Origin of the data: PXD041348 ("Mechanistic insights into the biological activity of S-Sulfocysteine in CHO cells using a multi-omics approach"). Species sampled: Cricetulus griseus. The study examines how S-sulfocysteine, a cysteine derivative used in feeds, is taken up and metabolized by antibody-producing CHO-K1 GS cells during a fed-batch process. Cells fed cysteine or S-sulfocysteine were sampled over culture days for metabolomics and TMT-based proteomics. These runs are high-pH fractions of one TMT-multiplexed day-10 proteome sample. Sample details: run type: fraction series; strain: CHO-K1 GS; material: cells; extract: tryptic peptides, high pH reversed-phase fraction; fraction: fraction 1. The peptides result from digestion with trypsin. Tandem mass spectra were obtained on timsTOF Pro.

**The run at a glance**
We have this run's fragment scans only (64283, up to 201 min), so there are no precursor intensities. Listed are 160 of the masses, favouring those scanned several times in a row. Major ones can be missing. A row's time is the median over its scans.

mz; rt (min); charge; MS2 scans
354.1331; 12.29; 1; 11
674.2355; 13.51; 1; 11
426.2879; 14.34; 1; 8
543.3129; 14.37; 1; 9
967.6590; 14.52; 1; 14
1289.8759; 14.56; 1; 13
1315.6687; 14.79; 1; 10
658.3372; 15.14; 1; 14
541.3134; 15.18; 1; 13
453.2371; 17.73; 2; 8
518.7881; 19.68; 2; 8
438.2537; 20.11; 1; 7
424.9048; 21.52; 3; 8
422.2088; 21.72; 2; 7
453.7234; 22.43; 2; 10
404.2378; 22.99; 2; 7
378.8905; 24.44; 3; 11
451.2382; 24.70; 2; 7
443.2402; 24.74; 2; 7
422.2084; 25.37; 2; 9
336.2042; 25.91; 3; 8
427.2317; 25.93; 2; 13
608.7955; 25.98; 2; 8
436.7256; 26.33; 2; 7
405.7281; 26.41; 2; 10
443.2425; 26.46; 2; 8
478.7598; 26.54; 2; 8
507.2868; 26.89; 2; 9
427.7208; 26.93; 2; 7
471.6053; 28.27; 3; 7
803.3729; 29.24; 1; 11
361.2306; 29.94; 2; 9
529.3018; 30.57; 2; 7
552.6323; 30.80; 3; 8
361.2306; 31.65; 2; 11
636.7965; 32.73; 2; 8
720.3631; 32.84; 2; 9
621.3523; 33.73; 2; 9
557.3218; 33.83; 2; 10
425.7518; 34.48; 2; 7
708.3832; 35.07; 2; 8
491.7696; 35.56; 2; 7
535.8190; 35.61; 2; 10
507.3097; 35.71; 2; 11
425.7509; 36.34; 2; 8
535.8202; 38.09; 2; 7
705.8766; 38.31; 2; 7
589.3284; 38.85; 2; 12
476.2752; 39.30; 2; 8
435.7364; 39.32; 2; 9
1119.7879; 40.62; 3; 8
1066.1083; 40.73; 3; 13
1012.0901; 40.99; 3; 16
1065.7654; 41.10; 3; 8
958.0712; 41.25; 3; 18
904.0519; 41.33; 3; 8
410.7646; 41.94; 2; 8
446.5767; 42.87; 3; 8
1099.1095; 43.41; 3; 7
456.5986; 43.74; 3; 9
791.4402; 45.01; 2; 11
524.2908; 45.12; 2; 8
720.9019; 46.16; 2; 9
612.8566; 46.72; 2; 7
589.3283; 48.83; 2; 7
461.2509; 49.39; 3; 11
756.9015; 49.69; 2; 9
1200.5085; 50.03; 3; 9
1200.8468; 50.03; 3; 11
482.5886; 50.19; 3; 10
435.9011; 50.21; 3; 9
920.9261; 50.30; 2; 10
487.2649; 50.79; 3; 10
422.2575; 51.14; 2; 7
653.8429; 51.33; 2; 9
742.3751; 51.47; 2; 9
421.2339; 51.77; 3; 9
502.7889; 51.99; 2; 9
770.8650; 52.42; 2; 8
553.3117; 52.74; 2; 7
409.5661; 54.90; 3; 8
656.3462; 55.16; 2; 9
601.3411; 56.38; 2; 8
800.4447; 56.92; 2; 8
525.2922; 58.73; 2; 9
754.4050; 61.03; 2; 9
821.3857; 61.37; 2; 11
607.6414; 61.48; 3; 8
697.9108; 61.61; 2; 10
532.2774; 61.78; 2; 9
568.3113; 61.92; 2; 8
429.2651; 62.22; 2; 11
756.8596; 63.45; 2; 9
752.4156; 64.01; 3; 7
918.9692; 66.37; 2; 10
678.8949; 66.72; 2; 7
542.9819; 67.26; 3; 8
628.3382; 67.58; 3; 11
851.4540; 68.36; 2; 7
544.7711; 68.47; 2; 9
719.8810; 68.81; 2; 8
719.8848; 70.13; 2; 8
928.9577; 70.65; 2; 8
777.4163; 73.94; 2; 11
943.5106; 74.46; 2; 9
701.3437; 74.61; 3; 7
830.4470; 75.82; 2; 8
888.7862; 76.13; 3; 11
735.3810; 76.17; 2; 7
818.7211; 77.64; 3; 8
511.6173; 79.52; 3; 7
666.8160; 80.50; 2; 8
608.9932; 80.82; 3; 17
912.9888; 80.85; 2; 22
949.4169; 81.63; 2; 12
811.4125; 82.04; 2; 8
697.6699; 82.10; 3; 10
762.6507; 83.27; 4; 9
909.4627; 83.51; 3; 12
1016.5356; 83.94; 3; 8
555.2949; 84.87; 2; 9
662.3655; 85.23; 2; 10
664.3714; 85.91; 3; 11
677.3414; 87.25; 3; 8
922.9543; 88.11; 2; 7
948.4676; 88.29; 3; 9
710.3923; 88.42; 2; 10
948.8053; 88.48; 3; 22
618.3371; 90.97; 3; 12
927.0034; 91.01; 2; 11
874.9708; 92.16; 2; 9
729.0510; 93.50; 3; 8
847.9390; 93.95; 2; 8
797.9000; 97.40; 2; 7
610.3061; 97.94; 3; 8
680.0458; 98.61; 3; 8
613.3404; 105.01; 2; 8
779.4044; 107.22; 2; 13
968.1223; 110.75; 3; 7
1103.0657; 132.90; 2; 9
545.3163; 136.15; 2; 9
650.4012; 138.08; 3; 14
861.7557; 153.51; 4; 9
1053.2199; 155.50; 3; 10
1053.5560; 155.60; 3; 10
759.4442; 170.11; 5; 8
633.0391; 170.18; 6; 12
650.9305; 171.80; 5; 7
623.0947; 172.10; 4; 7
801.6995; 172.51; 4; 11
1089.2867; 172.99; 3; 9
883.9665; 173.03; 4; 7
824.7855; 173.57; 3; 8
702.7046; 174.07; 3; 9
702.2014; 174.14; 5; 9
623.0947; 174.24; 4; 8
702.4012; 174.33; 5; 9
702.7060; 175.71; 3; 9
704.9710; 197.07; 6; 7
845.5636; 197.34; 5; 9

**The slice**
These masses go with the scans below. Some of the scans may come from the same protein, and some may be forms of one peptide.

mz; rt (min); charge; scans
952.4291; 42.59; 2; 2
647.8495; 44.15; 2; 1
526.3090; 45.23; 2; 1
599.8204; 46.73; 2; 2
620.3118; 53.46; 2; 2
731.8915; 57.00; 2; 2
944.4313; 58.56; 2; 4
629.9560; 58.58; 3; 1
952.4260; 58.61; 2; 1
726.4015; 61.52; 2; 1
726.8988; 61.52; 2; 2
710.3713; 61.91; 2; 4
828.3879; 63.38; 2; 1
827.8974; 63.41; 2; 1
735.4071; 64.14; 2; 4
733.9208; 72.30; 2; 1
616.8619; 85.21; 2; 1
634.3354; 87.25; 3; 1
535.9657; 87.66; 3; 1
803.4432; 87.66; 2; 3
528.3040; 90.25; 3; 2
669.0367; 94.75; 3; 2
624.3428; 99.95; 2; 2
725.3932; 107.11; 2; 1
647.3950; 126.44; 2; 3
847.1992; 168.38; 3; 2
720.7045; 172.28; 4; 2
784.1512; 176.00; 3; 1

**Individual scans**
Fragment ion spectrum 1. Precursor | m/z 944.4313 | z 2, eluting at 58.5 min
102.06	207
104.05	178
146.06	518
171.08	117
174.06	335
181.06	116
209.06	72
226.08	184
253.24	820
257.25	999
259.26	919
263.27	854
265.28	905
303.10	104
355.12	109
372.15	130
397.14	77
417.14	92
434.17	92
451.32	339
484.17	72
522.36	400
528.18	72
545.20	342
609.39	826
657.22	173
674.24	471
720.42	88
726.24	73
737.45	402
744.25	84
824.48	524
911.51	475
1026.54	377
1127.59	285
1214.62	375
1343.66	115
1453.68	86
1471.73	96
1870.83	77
Peptide: [Acetyl]-MENQESTDSSQSAK[TMTpro]
ID confidence: 99%
Source protein: ADP-sugar pyrophosphatase (Nudt5, A0A8C2LLD2)
Peak annotations: {"104.05": "imm(M)", "146.06": "a1", "174.06": "b1", "303.10": "b2", "372.15": "int(ENQ)", "417.14": "b3", "451.32": "y1", "522.36": "y2", "528.18": "b4-NH3", "545.20": "b4", "609.39": "y3", "657.22": "b5-NH3", "674.24": "b5", "720.42": "y4-NH3", "737.45": "y4", "744.25": "b6-NH3", "824.48": "y5", "911.51": "y6", "1026.54": "y7", "1127.59": "y8", "1214.62": "y9", "1343.66": "y10", "1471.73": "y11"}

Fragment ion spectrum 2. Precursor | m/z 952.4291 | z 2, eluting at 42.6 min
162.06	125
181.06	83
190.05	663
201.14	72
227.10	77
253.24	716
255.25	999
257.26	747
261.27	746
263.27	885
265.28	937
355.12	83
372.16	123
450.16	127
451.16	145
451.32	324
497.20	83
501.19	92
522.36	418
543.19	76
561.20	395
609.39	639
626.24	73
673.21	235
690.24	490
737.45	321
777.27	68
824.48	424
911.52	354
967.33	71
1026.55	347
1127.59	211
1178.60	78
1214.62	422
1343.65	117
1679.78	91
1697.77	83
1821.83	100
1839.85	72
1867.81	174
Compared with scan 1, the neutral mass is about 16.00 Da heavier. Shared peaks include that scan's y3, y4, y5, y6, y7, y8, y9 and y10. Moved by the same mass: scan 1's b1 to 190.05, b4 to 561.20, b5 to 690.24.
Peptide: [Acetyl]-M[Oxidation]ENQESTDSSQSAK[TMTpro]
ID confidence: 99%
Source protein: ADP-sugar pyrophosphatase (Nudt5, A0A8C2LLD2)
Peak annotations: {"162.06": "a1", "190.05": "b1", "451.32": "y1", "501.19": "int(ENQE)", "522.36": "y2", "543.19": "b4-H2O", "561.20": "b4", "609.39": "y3", "626.24": "b5-CH4SO", "673.21": "b5-NH3", "690.24": "b5", "737.45": "y4", "777.27": "b6", "824.48": "y5", "911.52": "y6", "1026.55": "y7", "1127.59": "y8", "1214.62": "y9", "1343.65": "y10", "1697.77": "y13-NH3"}

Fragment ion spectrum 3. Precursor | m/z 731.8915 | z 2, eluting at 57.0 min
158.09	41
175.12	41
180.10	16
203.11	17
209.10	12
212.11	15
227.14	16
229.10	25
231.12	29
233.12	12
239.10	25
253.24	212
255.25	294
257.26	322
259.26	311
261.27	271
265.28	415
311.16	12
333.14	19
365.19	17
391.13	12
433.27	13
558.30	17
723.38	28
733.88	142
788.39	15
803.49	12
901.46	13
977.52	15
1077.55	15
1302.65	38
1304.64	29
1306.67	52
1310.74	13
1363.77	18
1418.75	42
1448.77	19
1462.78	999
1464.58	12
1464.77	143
Peptide: [TMTpro]-QELTEATPNR
ID confidence: 85%
Source protein: Alpha-N-acetylglucosaminidase (Naglu, G3HLX3)
Peak annotations: {"158.09": "y1-NH3", "175.12": "y1", "433.27": "b1", "558.30": "y5", "723.38": "precursor-NH3 2+", "788.39": "y7", "901.46": "y8", "1077.55": "b7", "1462.78": "precursor"}

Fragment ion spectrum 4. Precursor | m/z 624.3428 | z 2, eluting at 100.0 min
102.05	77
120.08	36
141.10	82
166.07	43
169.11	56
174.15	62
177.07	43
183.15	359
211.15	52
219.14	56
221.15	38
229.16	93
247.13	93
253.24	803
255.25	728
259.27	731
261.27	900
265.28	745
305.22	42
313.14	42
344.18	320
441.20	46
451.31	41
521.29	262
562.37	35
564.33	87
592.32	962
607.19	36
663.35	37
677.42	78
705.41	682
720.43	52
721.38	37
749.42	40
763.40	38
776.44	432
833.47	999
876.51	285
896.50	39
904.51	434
Peptide: [TMTpro]-SEALAGAPLD
ID confidence: 99%
Source protein: Large ribosomal subunit protein bL12m (Mrpl12, A0A3L7HA40)
Peak annotations: {"183.15": "int(PL-CO)", "211.15": "int(PL)", "247.13": "y2", "344.18": "y3", "521.29": "b2", "564.33": "a3", "592.32": "b3", "677.42": "a4", "705.41": "b4", "776.44": "b5", "833.47": "b6", "876.51": "a7", "904.51": "b7"}

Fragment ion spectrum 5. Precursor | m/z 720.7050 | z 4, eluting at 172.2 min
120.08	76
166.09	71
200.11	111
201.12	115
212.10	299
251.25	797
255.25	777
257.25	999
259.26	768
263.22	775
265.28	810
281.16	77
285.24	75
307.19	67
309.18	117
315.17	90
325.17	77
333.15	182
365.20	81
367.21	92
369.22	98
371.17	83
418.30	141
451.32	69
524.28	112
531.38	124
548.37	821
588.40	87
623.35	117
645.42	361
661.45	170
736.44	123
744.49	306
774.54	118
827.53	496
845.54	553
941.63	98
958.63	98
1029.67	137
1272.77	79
Peptide: [TMTpro]-LLGGVTIAQGGVLPNIQAVLLPK[TMTpro]
ID confidence: 99%
Source protein: a variant or close relative of Histone H4 (I79_012827, G3HPV6)
Peak annotations: {"418.30": "b1", "451.32": "y1", "524.28": "int(PNIQA)", "531.38": "b2", "548.37": "y2", "588.40": "b3", "623.35": "int(PNIQAV)", "645.42": "b4", "661.45": "y3", "744.49": "b5", "774.54": "y4", "827.53": "b6-H2O", "845.54": "b6", "958.63": "b7", "1029.67": "b8"}

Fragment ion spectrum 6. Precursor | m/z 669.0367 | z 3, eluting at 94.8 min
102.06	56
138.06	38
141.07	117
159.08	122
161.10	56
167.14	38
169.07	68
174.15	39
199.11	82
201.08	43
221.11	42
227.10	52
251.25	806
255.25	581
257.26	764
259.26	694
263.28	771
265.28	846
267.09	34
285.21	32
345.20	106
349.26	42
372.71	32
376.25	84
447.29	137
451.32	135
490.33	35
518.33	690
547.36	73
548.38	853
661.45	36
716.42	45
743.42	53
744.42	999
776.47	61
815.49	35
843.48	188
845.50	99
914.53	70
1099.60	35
Peptide: [TMTpro]-AAAPEVAEGEDIPK[TMTpro]
ID confidence: 99%
Source protein: Large ribosomal subunit protein bL12m (Mrpl12, A0A3L7HA40)
Peak annotations: {"102.06": "imm(E)", "376.25": "b1", "447.29": "b2", "451.32": "y1", "490.33": "a3", "518.33": "b3", "548.38": "y2", "661.45": "y3", "716.42": "a5", "744.42": "b5", "776.47": "y4", "815.49": "a6", "843.48": "b6", "914.53": "b7"}

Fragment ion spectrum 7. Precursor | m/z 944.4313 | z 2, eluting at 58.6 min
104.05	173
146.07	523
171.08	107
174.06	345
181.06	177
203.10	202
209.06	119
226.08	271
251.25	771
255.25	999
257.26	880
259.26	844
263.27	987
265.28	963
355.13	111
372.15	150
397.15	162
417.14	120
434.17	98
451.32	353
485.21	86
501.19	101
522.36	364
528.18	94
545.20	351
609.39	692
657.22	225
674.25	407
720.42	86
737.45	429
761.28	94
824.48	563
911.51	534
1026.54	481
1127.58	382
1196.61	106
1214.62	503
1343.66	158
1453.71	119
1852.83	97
Same precursor as scan 1 and at about the same time. The peaks in common include scan 1's y3, y4, y5, y6, y7, y8, y9 and y10.
Peptide: [Acetyl]-MENQESTDSSQSAK[TMTpro]
ID confidence: 99%
Source protein: ADP-sugar pyrophosphatase (Nudt5, A0A8C2LLD2)
Peak annotations: {"104.05": "imm(M)", "146.07": "a1", "174.06": "b1", "372.15": "int(ENQ)", "417.14": "b3", "451.32": "y1", "501.19": "int(ENQE)", "522.36": "y2", "528.18": "b4-NH3", "545.20": "b4", "609.39": "y3", "657.22": "b5-NH3", "674.25": "b5", "720.42": "y4-NH3", "737.45": "y4", "761.28": "b6", "824.48": "y5", "911.51": "y6", "1026.54": "y7", "1127.58": "y8", "1196.61": "y9-H2O", "1214.62": "y9", "1343.66": "y10", "1453.71": "y11-H2O"}

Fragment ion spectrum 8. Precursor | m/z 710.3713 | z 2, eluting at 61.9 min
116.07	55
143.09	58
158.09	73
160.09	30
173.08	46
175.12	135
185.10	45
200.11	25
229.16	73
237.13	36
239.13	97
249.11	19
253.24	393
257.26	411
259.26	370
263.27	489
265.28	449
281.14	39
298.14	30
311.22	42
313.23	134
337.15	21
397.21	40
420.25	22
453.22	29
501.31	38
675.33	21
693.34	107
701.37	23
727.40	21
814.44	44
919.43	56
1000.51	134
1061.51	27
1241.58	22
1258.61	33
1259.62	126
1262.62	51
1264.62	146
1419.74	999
Peptide: [TMTpro]-DGESPEAAALR
ID confidence: 90%
Source protein: ADP-sugar pyrophosphatase (Nudt5, A0A8C2LLD2)
Peak annotations: {"175.12": "y1", "420.25": "b1", "501.31": "y5", "675.33": "b4-H2O", "693.34": "b4", "701.37": "precursor-H2O 2+", "727.40": "y7", "814.44": "y8", "919.43": "b6", "1000.51": "y10", "1061.51": "b8", "1419.74": "precursor"}

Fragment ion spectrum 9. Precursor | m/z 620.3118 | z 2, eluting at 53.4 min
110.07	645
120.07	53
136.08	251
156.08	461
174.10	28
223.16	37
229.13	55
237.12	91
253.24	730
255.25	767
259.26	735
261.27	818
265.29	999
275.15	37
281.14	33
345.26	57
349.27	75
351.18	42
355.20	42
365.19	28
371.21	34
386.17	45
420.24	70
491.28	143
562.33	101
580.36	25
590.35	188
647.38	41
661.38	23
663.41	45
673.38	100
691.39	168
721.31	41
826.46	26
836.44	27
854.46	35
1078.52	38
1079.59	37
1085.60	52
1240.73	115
Peptide: [TMTpro]-DAVTYTEH
ID confidence: 98%
Source protein: Histone H4 (I79_012827, G3HPV6)
Peak annotations: {"110.07": "imm(H)", "136.08": "imm(Y)", "156.08": "y1", "386.17": "y3", "420.24": "b1", "491.28": "b2", "590.35": "b3", "673.38": "b4-H2O", "691.39": "b4", "826.46": "a5", "836.44": "b5-H2O", "854.46": "b5"}

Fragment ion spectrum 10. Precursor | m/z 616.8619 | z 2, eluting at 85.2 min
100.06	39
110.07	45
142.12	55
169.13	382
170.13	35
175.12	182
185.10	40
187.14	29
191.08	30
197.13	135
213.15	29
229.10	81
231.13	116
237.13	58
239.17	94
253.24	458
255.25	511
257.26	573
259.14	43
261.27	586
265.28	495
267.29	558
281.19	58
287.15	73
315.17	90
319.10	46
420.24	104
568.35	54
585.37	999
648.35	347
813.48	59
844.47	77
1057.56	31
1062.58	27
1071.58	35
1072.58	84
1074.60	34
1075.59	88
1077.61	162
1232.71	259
Peptide: [TMTpro]-DIDPVITR
ID confidence: 35%
Source protein: Integrator complex subunit 2 (Ints2, A0A061I0S4), if the peptide is right
Peak annotations: {"175.12": "y1", "259.14": "y2-NH3", "420.24": "b1", "568.35": "y5-NH3", "585.37": "y5", "648.35": "b3", "813.48": "y7", "844.47": "b5", "1232.71": "precursor"}

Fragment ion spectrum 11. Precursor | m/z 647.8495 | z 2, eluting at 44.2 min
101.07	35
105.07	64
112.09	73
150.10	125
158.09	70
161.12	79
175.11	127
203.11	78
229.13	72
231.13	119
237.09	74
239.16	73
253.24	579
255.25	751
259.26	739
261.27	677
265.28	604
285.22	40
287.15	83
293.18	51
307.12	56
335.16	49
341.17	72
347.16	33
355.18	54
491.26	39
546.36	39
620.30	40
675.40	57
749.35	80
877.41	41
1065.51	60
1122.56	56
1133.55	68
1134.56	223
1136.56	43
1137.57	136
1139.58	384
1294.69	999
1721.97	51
Peptide: [TMTpro]-LQEETSQR
ID confidence: 90%
Source protein: Pleckstrin homology like domain, family B, member 2 (A0A8C2LM42)
Peak annotations: {"101.07": "imm(Q)", "112.09": "imm(R-NH3)", "158.09": "y1-NH3", "491.26": "y4", "546.36": "b2", "620.30": "y5", "675.40": "b3", "749.35": "y6", "877.41": "y7"}

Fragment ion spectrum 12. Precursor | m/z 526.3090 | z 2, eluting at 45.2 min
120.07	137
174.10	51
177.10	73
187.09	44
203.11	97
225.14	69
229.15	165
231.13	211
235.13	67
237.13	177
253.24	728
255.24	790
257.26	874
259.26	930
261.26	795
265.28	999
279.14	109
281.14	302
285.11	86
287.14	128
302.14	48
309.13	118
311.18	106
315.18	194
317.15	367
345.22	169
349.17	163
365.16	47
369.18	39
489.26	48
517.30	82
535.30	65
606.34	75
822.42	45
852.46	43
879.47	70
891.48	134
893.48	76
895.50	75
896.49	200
Peptide: [TMTpro]-TEAASLR
ID confidence: 85%
Source protein: Ribosomal RNA-processing protein 7 homolog A (Rrp7a, A0A9J7FA88)
Peak annotations: {"517.30": "y5", "535.30": "b2", "606.34": "b3"}

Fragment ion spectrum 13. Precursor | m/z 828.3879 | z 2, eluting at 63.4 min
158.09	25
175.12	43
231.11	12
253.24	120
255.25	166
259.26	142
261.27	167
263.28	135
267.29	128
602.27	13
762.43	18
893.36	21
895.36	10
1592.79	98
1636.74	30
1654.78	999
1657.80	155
Peptide: [TMTpro]-TQLDNC[Carbamidomethyl]PESMR as its M+1 isotope
ID confidence: 40%
Also possible: [TMTpro]-TQLDN[Deamidated]C[Carbamidomethyl]PESMR 15%
The 1 Da shift has two readings: isotope or deamidation.
Source protein: Pleckstrin homology like domain, family B, member 2 (A0A8C2LM42), if the peptide is right
Peak annotations for the leading candidate: {"158.09": "y1-NH3", "175.12": "y1", "602.27": "y5-NH3", "762.43": "b4", "893.36": "y7", "1654.78": "precursor"}

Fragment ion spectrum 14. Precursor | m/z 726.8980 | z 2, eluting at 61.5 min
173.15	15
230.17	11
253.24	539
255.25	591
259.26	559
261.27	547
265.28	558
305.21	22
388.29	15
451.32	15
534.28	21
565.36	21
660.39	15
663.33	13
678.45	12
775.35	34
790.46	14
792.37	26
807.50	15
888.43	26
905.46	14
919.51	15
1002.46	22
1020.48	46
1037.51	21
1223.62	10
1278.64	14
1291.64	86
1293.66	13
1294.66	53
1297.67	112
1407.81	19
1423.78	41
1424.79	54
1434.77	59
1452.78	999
Peptide: no peptide assigned

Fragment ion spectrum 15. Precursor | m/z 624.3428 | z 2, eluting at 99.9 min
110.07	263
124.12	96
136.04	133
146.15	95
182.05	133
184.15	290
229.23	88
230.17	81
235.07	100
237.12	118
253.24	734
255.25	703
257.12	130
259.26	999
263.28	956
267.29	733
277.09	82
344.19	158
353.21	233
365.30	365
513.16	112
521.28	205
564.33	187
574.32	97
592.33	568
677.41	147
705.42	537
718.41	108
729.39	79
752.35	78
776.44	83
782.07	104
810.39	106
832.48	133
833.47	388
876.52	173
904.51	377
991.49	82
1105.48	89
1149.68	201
The same precursor as scan 4 and at about the same time. Recurring here: scan 4's b2, b3, b4, b5, b6 and b7.
Peptide: [TMTpro]-SEALAGAPLD
ID confidence: 99%
Source protein: Large ribosomal subunit protein bL12m (Mrpl12, A0A3L7HA40)
Peak annotations: {"521.28": "b2", "564.33": "a3", "574.32": "b3-H2O", "592.33": "b3", "677.41": "a4", "705.42": "b4", "776.44": "b5", "833.47": "b6", "876.52": "a7", "904.51": "b7"}

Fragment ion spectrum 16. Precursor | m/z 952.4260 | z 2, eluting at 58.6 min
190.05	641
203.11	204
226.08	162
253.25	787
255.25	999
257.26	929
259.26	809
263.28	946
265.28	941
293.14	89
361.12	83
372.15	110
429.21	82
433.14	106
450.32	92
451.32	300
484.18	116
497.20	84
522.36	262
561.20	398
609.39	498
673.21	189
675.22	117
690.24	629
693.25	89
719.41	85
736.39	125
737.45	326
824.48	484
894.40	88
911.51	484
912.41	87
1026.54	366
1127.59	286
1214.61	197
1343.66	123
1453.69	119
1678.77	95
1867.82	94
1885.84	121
Same precursor as scan 2, but 16 min later. Recurring here: that scan's y3, y4, y5, y6, y7, y8, y9 and y10.
Peptide: [Acetyl]-M[Oxidation]ENQESTDSSQSAK[TMTpro]
ID confidence: 99%
Source protein: ADP-sugar pyrophosphatase (Nudt5, A0A8C2LLD2)
Peak annotations: {"190.05": "b1", "372.15": "int(ENQ)", "433.14": "b3", "451.32": "y1", "497.20": "b4-CH4SO", "522.36": "y2", "561.20": "b4", "609.39": "y3", "673.21": "b5-NH3", "690.24": "b5", "737.45": "y4", "824.48": "y5", "911.51": "y6", "1026.54": "y7", "1127.59": "y8", "1214.61": "y9", "1343.66": "y10", "1453.69": "y11-H2O"}

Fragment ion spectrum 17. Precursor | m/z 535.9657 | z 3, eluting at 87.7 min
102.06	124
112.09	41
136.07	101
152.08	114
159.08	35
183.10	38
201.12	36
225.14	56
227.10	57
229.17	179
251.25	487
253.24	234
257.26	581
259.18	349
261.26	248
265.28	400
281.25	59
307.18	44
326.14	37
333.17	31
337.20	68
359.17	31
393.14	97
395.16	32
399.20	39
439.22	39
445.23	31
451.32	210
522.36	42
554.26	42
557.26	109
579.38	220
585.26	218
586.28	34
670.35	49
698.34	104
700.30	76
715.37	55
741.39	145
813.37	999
Peptide: [Acetyl]-AERGELDLTGAK[TMTpro]
ID confidence: 99%
Source protein: General transcription factor IIF subunit 2 (Gtf2f2, G3H834)
Peak annotations: {"102.06": "imm(E)", "112.09": "imm(R-NH3)", "399.20": "b3", "451.32": "y1", "522.36": "y2", "557.26": "a5", "579.38": "y3", "585.26": "b5", "670.35": "a6", "698.34": "b6", "813.37": "b7"}

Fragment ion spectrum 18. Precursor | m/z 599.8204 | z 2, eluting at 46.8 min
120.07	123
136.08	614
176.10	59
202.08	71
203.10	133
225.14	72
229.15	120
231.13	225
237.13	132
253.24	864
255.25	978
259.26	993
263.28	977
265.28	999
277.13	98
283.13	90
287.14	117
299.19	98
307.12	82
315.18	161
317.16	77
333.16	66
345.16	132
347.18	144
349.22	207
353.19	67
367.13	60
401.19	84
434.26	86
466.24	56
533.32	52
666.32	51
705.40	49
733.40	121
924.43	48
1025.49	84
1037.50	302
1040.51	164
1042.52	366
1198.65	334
Peptide: [TMTpro]-EVAEYQR
ID confidence: 90%
Source protein: Pleckstrin homology like domain, family B, member 2 (A0A8C2LM42)
Peak annotations: {"136.08": "imm(Y)", "434.26": "b1", "466.24": "y3", "533.32": "b2", "666.32": "y5", "733.40": "b4"}

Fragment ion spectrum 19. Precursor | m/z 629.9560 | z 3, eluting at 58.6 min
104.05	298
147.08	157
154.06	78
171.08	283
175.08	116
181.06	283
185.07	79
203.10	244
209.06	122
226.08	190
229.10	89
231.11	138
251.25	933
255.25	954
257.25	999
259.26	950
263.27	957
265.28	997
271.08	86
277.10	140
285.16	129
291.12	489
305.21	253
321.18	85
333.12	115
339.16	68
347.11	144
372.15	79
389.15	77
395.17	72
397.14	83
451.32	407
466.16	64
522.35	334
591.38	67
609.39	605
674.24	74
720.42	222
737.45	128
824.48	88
The same neutral mass as scan 1, at another charge and at about the same time. Recurring here: that scan's b5, y1, y2, y3, y4 and y5.
Peptide: [Acetyl]-MENQESTDSSQSAK[TMTpro]
ID confidence: 90%
Source protein: ADP-sugar pyrophosphatase (Nudt5, A0A8C2LLD2)
Peak annotations: {"104.05": "imm(M)", "305.21": "whole tag", "389.15": "a3", "451.32": "y1", "522.35": "y2", "591.38": "y3-H2O", "609.39": "y3", "674.24": "b5", "720.42": "y4-NH3", "737.45": "y4", "824.48": "y5"}

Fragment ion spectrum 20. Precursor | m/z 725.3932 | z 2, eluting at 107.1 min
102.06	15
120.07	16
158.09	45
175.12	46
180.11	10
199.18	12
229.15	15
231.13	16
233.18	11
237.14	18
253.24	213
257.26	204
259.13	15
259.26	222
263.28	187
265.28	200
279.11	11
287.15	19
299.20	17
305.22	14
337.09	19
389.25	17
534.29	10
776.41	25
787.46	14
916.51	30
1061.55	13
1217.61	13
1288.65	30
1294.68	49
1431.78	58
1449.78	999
Peptide: [TMTpro]-NDELLGDLTR
ID confidence: 90%
Source protein: Pleckstrin homology like domain, family B, member 2 (A0A8C2LM42)
Peak annotations: {"102.06": "imm(E)", "158.09": "y1-NH3", "175.12": "y1", "389.25": "y3", "534.29": "b2", "776.41": "b4", "787.46": "y7", "916.51": "y8", "1061.55": "b7", "1449.78": "precursor"}

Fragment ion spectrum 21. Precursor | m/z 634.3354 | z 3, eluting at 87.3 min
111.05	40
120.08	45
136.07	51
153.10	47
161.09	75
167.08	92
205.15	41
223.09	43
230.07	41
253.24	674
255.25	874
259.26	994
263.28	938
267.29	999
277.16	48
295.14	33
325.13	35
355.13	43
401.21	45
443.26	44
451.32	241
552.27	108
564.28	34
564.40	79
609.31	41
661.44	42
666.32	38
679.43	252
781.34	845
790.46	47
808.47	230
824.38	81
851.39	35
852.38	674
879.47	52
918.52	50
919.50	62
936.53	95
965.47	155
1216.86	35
Peptide: [TMTpro]-SC[Carbamidomethyl]GGDAIQEDLK[TMTpro]
ID confidence: 99%
Source protein: Leucine-rich repeat-containing protein 16A (I79_008723, G3HDV7)
Peak annotations: {"451.32": "y1", "552.27": "b2", "564.40": "y2", "666.32": "b4", "679.43": "y3", "781.34": "b5", "790.46": "y4-H2O", "808.47": "y4", "852.38": "b6", "918.52": "y5-H2O", "919.50": "y5-NH3", "936.53": "y5", "965.47": "b7"}

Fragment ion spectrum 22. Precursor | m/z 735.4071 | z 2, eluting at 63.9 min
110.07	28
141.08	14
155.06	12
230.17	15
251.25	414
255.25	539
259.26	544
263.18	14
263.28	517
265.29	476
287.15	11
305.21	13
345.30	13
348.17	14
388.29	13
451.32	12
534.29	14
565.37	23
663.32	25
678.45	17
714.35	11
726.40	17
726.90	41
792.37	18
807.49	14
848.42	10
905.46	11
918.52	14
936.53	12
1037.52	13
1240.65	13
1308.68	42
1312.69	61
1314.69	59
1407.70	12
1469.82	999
Peptide: [TMTpro]-NDEELNK[TMTpro]
ID confidence: 90%
Source protein: Histone H4 (I79_012827, G3HPV6)
Peak annotations: {"305.21": "whole tag", "451.32": "y1", "534.29": "b2", "565.37": "y2", "663.32": "b3", "678.45": "y3", "726.40": "precursor-H2O 2+", "726.90": "precursor-NH3 2+", "792.37": "b4", "807.49": "y4", "905.46": "b5", "918.52": "y5-H2O", "936.53": "y5", "1469.82": "precursor"}

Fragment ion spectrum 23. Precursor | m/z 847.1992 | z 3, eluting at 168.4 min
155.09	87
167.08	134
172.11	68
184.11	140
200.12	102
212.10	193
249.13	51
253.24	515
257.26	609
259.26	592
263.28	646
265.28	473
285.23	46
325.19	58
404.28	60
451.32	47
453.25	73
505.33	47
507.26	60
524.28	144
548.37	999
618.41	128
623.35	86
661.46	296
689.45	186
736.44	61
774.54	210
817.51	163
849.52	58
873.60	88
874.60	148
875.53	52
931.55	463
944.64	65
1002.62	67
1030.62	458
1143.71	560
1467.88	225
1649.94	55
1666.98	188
Against scan 5, this peptide measures about 340.22 Da lighter. The peaks in common include that scan's y1, y2, y3 and y4. Shifted by that mass: scan 5's b5 to 404.28 (b1 here), b6 to 505.33 (b2 here), b7 to 618.41 (b3 here), b8 to 689.45 (b4 here).
Peptide: [TMTpro]-VTIAQGGVLPNIQAVLLPK[TMTpro]
ID confidence: 99%
Source protein: Histone H4 (I79_012827, G3HPV6)
Peak annotations: {"184.11": "int(PN-CO)", "212.10": "int(PN)", "325.19": "int(LPN)", "404.28": "b1", "451.32": "y1", "453.25": "int(PNIQ)", "505.33": "b2", "524.28": "int(PNIQA)", "548.37": "y2", "618.41": "b3", "623.35": "int(PNIQAV)", "661.46": "y3", "689.45": "b4", "774.54": "y4", "817.51": "b5", "873.60": "y5", "931.55": "b7", "944.64": "y6", "1002.62": "a8", "1030.62": "b8", "1143.71": "b9", "1467.88": "b12", "1649.94": "b14-NH3", "1666.98": "b14"}

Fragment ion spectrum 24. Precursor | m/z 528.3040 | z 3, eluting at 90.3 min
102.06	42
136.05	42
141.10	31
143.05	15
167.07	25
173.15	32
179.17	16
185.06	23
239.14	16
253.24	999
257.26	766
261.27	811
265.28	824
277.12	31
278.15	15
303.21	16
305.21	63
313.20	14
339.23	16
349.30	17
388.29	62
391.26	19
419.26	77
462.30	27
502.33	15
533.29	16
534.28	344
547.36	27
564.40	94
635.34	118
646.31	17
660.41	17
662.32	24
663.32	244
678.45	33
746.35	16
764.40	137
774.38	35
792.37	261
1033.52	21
Compared with scan 22, the neutral mass is about 113.09 Da heavier. The peaks in common include scan 22's b2, b3 and b4. Moved by the same mass: that scan's y1 to 564.40 (y2 here), y2 to 678.45 (y3 here).
Peptide: [TMTpro]-NDEELNK[TMTpro]L
ID confidence: 99%
Source protein: Histone H4 (I79_012827, G3HPV6)
Peak annotations: {"102.06": "imm(E)", "305.21": "whole tag", "391.26": "a1", "419.26": "b1", "534.28": "b2", "564.40": "y2", "635.34": "a3", "646.31": "b3-NH3", "663.32": "b3", "678.45": "y3", "792.37": "b4"}

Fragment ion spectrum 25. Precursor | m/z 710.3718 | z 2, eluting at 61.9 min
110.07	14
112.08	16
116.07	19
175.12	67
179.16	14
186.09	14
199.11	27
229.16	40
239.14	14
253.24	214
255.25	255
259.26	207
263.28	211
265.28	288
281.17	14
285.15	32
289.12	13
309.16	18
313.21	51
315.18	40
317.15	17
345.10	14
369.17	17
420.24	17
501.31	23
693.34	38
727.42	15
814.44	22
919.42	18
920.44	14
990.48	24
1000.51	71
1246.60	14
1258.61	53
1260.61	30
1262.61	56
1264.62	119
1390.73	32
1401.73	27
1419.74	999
Same precursor as scan 8 and at about the same time. Shared peaks include scan 8's b1, b4, b6, y1, y5, y7, y8 and y10.
Peptide: [TMTpro]-DGESPEAAALR
ID confidence: 85%
Source protein: ADP-sugar pyrophosphatase (Nudt5, A0A8C2LLD2)
Peak annotations: {"175.12": "y1", "420.24": "b1", "501.31": "y5", "693.34": "b4", "727.42": "y7", "814.44": "y8", "919.42": "b6", "990.48": "b7", "1000.51": "y10", "1419.74": "precursor"}

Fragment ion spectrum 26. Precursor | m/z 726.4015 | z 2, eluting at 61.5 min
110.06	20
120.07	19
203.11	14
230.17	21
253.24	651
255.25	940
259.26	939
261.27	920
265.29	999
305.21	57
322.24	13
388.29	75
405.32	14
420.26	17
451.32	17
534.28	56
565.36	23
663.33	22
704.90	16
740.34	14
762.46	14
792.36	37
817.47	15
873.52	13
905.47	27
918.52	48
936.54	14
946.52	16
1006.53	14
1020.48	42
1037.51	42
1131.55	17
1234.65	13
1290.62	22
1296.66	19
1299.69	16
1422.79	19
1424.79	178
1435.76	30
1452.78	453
Peptide: [TMTpro]-NDEE[Dehydrated]LNK[TMTpro]
ID confidence: 30%
Source protein: Histone H4 (I79_012827, G3HPV6), if the peptide is right
Peak annotations: {"305.21": "whole tag", "451.32": "y1", "534.28": "b2", "565.36": "y2", "663.33": "b3", "918.52": "y5"}

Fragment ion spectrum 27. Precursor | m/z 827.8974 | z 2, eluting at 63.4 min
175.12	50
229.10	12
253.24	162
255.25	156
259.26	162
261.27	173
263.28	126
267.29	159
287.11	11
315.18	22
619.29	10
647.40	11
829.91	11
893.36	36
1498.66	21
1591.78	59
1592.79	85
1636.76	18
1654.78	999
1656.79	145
Peptide: [TMTpro]-TQLDNC[Carbamidomethyl]PESMR
ID confidence: 90%
Source protein: Pleckstrin homology like domain, family B, member 2 (A0A8C2LM42)
Peak annotations: {"175.12": "y1", "619.29": "y5", "647.40": "b3", "893.36": "y7", "1654.78": "precursor"}

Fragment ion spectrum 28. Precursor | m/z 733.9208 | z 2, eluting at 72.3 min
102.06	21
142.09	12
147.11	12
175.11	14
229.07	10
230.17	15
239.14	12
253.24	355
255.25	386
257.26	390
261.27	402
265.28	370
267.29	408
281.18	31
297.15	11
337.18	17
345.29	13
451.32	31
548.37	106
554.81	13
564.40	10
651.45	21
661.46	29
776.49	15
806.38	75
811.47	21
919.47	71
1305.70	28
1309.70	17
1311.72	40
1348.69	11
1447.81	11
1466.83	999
Relative to scan 6, this peptide measures about 538.26 Da lighter. Recurring here: scan 6's y1, y2, y3 and y4.
Peptide: [TMTpro]-AEGEDIPK[TMTpro]
ID confidence: 70%
Source protein: Large ribosomal subunit protein bL12m (Mrpl12, A0A3L7HA40), if the peptide is right
Peak annotations: {"451.32": "y1", "548.37": "y2", "661.46": "y3", "776.49": "y4", "806.38": "b5", "919.47": "b6", "1466.83": "precursor"}

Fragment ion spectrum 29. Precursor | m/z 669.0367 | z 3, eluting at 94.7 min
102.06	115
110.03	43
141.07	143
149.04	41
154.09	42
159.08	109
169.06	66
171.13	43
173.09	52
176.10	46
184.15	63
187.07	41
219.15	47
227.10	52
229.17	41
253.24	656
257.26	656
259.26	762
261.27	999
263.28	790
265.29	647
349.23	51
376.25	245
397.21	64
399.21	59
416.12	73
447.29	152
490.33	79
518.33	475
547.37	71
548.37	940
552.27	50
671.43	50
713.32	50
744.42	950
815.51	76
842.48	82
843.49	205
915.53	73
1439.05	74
The same precursor as scan 6 and at about the same time. Shared peaks include that scan's b1, b2, b3, b5, b6 and y2.
Peptide: [TMTpro]-AAAPEVAEGEDIPK[TMTpro]
ID confidence: 75%
Source protein: Large ribosomal subunit protein bL12m (Mrpl12, A0A3L7HA40), if the peptide is right
Peak annotations: {"376.25": "b1", "397.21": "int(APEV)", "447.29": "b2", "490.33": "a3", "518.33": "b3", "548.37": "y2", "744.42": "b5", "843.49": "b6"}

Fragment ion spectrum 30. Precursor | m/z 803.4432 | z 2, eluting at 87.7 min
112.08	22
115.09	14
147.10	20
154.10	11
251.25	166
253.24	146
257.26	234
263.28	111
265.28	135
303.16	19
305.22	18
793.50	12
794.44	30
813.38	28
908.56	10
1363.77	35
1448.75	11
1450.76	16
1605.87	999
Peptide: [Acetyl]-AERGELDLTGAK[TMTpro]
ID confidence: 60%
Source protein: General transcription factor IIF subunit 2 (Gtf2f2, G3H834), if the peptide is right
Peak annotations: {"305.22": "whole tag", "793.50": "y5", "794.44": "precursor-H2O 2+", "813.38": "b7", "1363.77": "y10", "1605.87": "precursor"}

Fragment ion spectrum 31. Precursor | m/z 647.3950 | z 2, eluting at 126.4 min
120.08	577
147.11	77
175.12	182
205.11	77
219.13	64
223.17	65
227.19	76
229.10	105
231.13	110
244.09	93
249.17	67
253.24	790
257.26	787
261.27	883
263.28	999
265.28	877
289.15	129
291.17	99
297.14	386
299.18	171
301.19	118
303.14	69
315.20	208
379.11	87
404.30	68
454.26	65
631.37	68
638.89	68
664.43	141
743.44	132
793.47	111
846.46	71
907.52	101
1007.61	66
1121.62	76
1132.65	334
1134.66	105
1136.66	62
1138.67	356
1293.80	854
Peptide: [TMTpro]-VFLENVIR
ID confidence: 90%
Source protein: Histone H4 (I79_012827, G3HPV6)
Peak annotations: {"175.12": "y1", "638.89": "precursor-NH3 2+", "664.43": "b3", "743.44": "y6", "793.47": "b4", "907.52": "b5"}

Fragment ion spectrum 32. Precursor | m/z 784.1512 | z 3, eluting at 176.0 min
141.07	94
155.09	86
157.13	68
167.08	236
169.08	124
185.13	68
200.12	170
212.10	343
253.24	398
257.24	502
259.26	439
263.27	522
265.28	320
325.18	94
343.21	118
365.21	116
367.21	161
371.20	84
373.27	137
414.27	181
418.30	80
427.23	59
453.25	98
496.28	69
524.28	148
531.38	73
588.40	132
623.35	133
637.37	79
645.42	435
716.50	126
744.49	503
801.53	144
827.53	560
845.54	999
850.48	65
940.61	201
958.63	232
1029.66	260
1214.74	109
Against scan 5, this peptide measures about 529.36 Da lighter. Recurring here: that scan's b1, b2, b3, b4, b5, b6, b7 and b8.
Peptide: [TMTpro]-LLGGVTIAQGGVLPNIQAVLL
ID confidence: 90%
Source protein: a variant or close relative of Histone H4 (I79_012827, G3HPV6)
Peak annotations: {"212.10": "int(PN)", "325.18": "int(LPN)", "418.30": "b1", "427.23": "int(NIQA)", "453.25": "int(PNIQ)", "524.28": "int(PNIQA)", "531.38": "b2", "588.40": "b3", "623.35": "int(PNIQAV)", "645.42": "b4", "716.50": "a5", "744.49": "b5", "827.53": "b6-H2O", "845.54": "b6", "940.61": "b7-H2O", "958.63": "b7", "1029.66": "b8", "1214.74": "b10"}

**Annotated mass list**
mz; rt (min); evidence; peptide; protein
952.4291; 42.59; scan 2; [Acetyl]-M[Oxidation]ENQESTDSSQSAK[TMTpro]; Nudt5
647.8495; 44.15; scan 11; [TMTpro]-LQEETSQR; Pleckstrin homology like domain, family B, member 2 (A0A8C2LM42)
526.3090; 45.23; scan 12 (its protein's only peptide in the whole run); [TMTpro]-TEAASLR; Rrp7a (rests on one peptide)
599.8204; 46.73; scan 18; [TMTpro]-EVAEYQR; Pleckstrin homology like domain, family B, member 2 (A0A8C2LM42)
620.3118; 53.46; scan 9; [TMTpro]-DAVTYTEH; Histone H4 (G3HPV6)
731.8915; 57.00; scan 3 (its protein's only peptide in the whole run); [TMTpro]-QELTEATPNR; Naglu (rests on one peptide)
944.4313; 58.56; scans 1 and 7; [Acetyl]-MENQESTDSSQSAK[TMTpro]; Nudt5
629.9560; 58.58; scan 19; [Acetyl]-MENQESTDSSQSAK[TMTpro]; Nudt5
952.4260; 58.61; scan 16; [Acetyl]-M[Oxidation]ENQESTDSSQSAK[TMTpro]; Nudt5
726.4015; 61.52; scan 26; [TMTpro]-NDEE[Dehydrated]LNK[TMTpro] (only a guess); Histone H4 (G3HPV6), if the peptide is right
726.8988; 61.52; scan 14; unknown; -
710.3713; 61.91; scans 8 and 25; [TMTpro]-DGESPEAAALR; Nudt5
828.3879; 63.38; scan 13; [TMTpro]-TQLDNC[Carbamidomethyl]PESMR as its M+1 isotope (only a guess); Pleckstrin homology like domain, family B, member 2 (A0A8C2LM42), if the peptide is right
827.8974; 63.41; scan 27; [TMTpro]-TQLDNC[Carbamidomethyl]PESMR; Pleckstrin homology like domain, family B, member 2 (A0A8C2LM42)
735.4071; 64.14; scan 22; [TMTpro]-NDEELNK[TMTpro]; Histone H4 (G3HPV6)
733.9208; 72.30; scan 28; [TMTpro]-AEGEDIPK[TMTpro] (uncertain); Mrpl12, if the peptide is right
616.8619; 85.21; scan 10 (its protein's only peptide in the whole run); [TMTpro]-DIDPVITR (only a guess); Ints2, if the peptide is right (rests on one peptide)
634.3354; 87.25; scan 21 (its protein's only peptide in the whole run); [TMTpro]-SC[Carbamidomethyl]GGDAIQEDLK[TMTpro]; Leucine-rich repeat-containing protein 16A (G3HDV7) (rests on one peptide)
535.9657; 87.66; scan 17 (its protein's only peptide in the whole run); [Acetyl]-AERGELDLTGAK[TMTpro]; Gtf2f2 (rests on one peptide)
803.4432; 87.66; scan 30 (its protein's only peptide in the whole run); [Acetyl]-AERGELDLTGAK[TMTpro] (uncertain); Gtf2f2, if the peptide is right (rests on one peptide)
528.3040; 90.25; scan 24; [TMTpro]-NDEELNK[TMTpro]L; Histone H4 (G3HPV6)
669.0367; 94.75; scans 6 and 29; [TMTpro]-AAAPEVAEGEDIPK[TMTpro]; Mrpl12
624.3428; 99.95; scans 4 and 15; [TMTpro]-SEALAGAPLD; Mrpl12
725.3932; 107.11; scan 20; [TMTpro]-NDELLGDLTR; Pleckstrin homology like domain, family B, member 2 (A0A8C2LM42)
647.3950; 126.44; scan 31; [TMTpro]-VFLENVIR; Histone H4 (G3HPV6)
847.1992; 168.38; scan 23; [TMTpro]-VTIAQGGVLPNIQAVLLPK[TMTpro]; Histone H4 (G3HPV6)
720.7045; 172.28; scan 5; [TMTpro]-LLGGVTIAQGGVLPNIQAVLLPK[TMTpro]; a variant or close relative of Histone H4 (G3HPV6)
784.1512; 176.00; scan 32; [TMTpro]-LLGGVTIAQGGVLPNIQAVLL; a variant or close relative of Histone H4 (G3HPV6)

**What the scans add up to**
- Scans 1, 2, 7, 8, 16, 19 and 25: 2 peptides of ADP-sugar pyrophosphatase (Nudt5, A0A8C2LLD2). These scans cover residues 1-14 and 101-111 of its 219 residues.
- Scans 4, 6 and 15: 2 peptides of Large ribosomal subunit protein bL12m (Mrpl12, A0A3L7HA40). These scans cover residues 48-57 and 116-129 of its 204 residues. Scans 28 and 29 may belong here too.
- Scans 5, 9, 22, 23, 24, 31 and 32: 7 peptides of Histone H4 (I79_012827, G3HPV6) or of its close relatives. Scan 26 may belong here too.
- Scans 11, 18, 20 and 27: 4 peptides of Pleckstrin homology like domain, family B, member 2 (A0A8C2LM42). These scans cover residues 537-546, 688-698, 747-753 and 1132-1139 of its 1304 residues. Scan 13 may belong here too.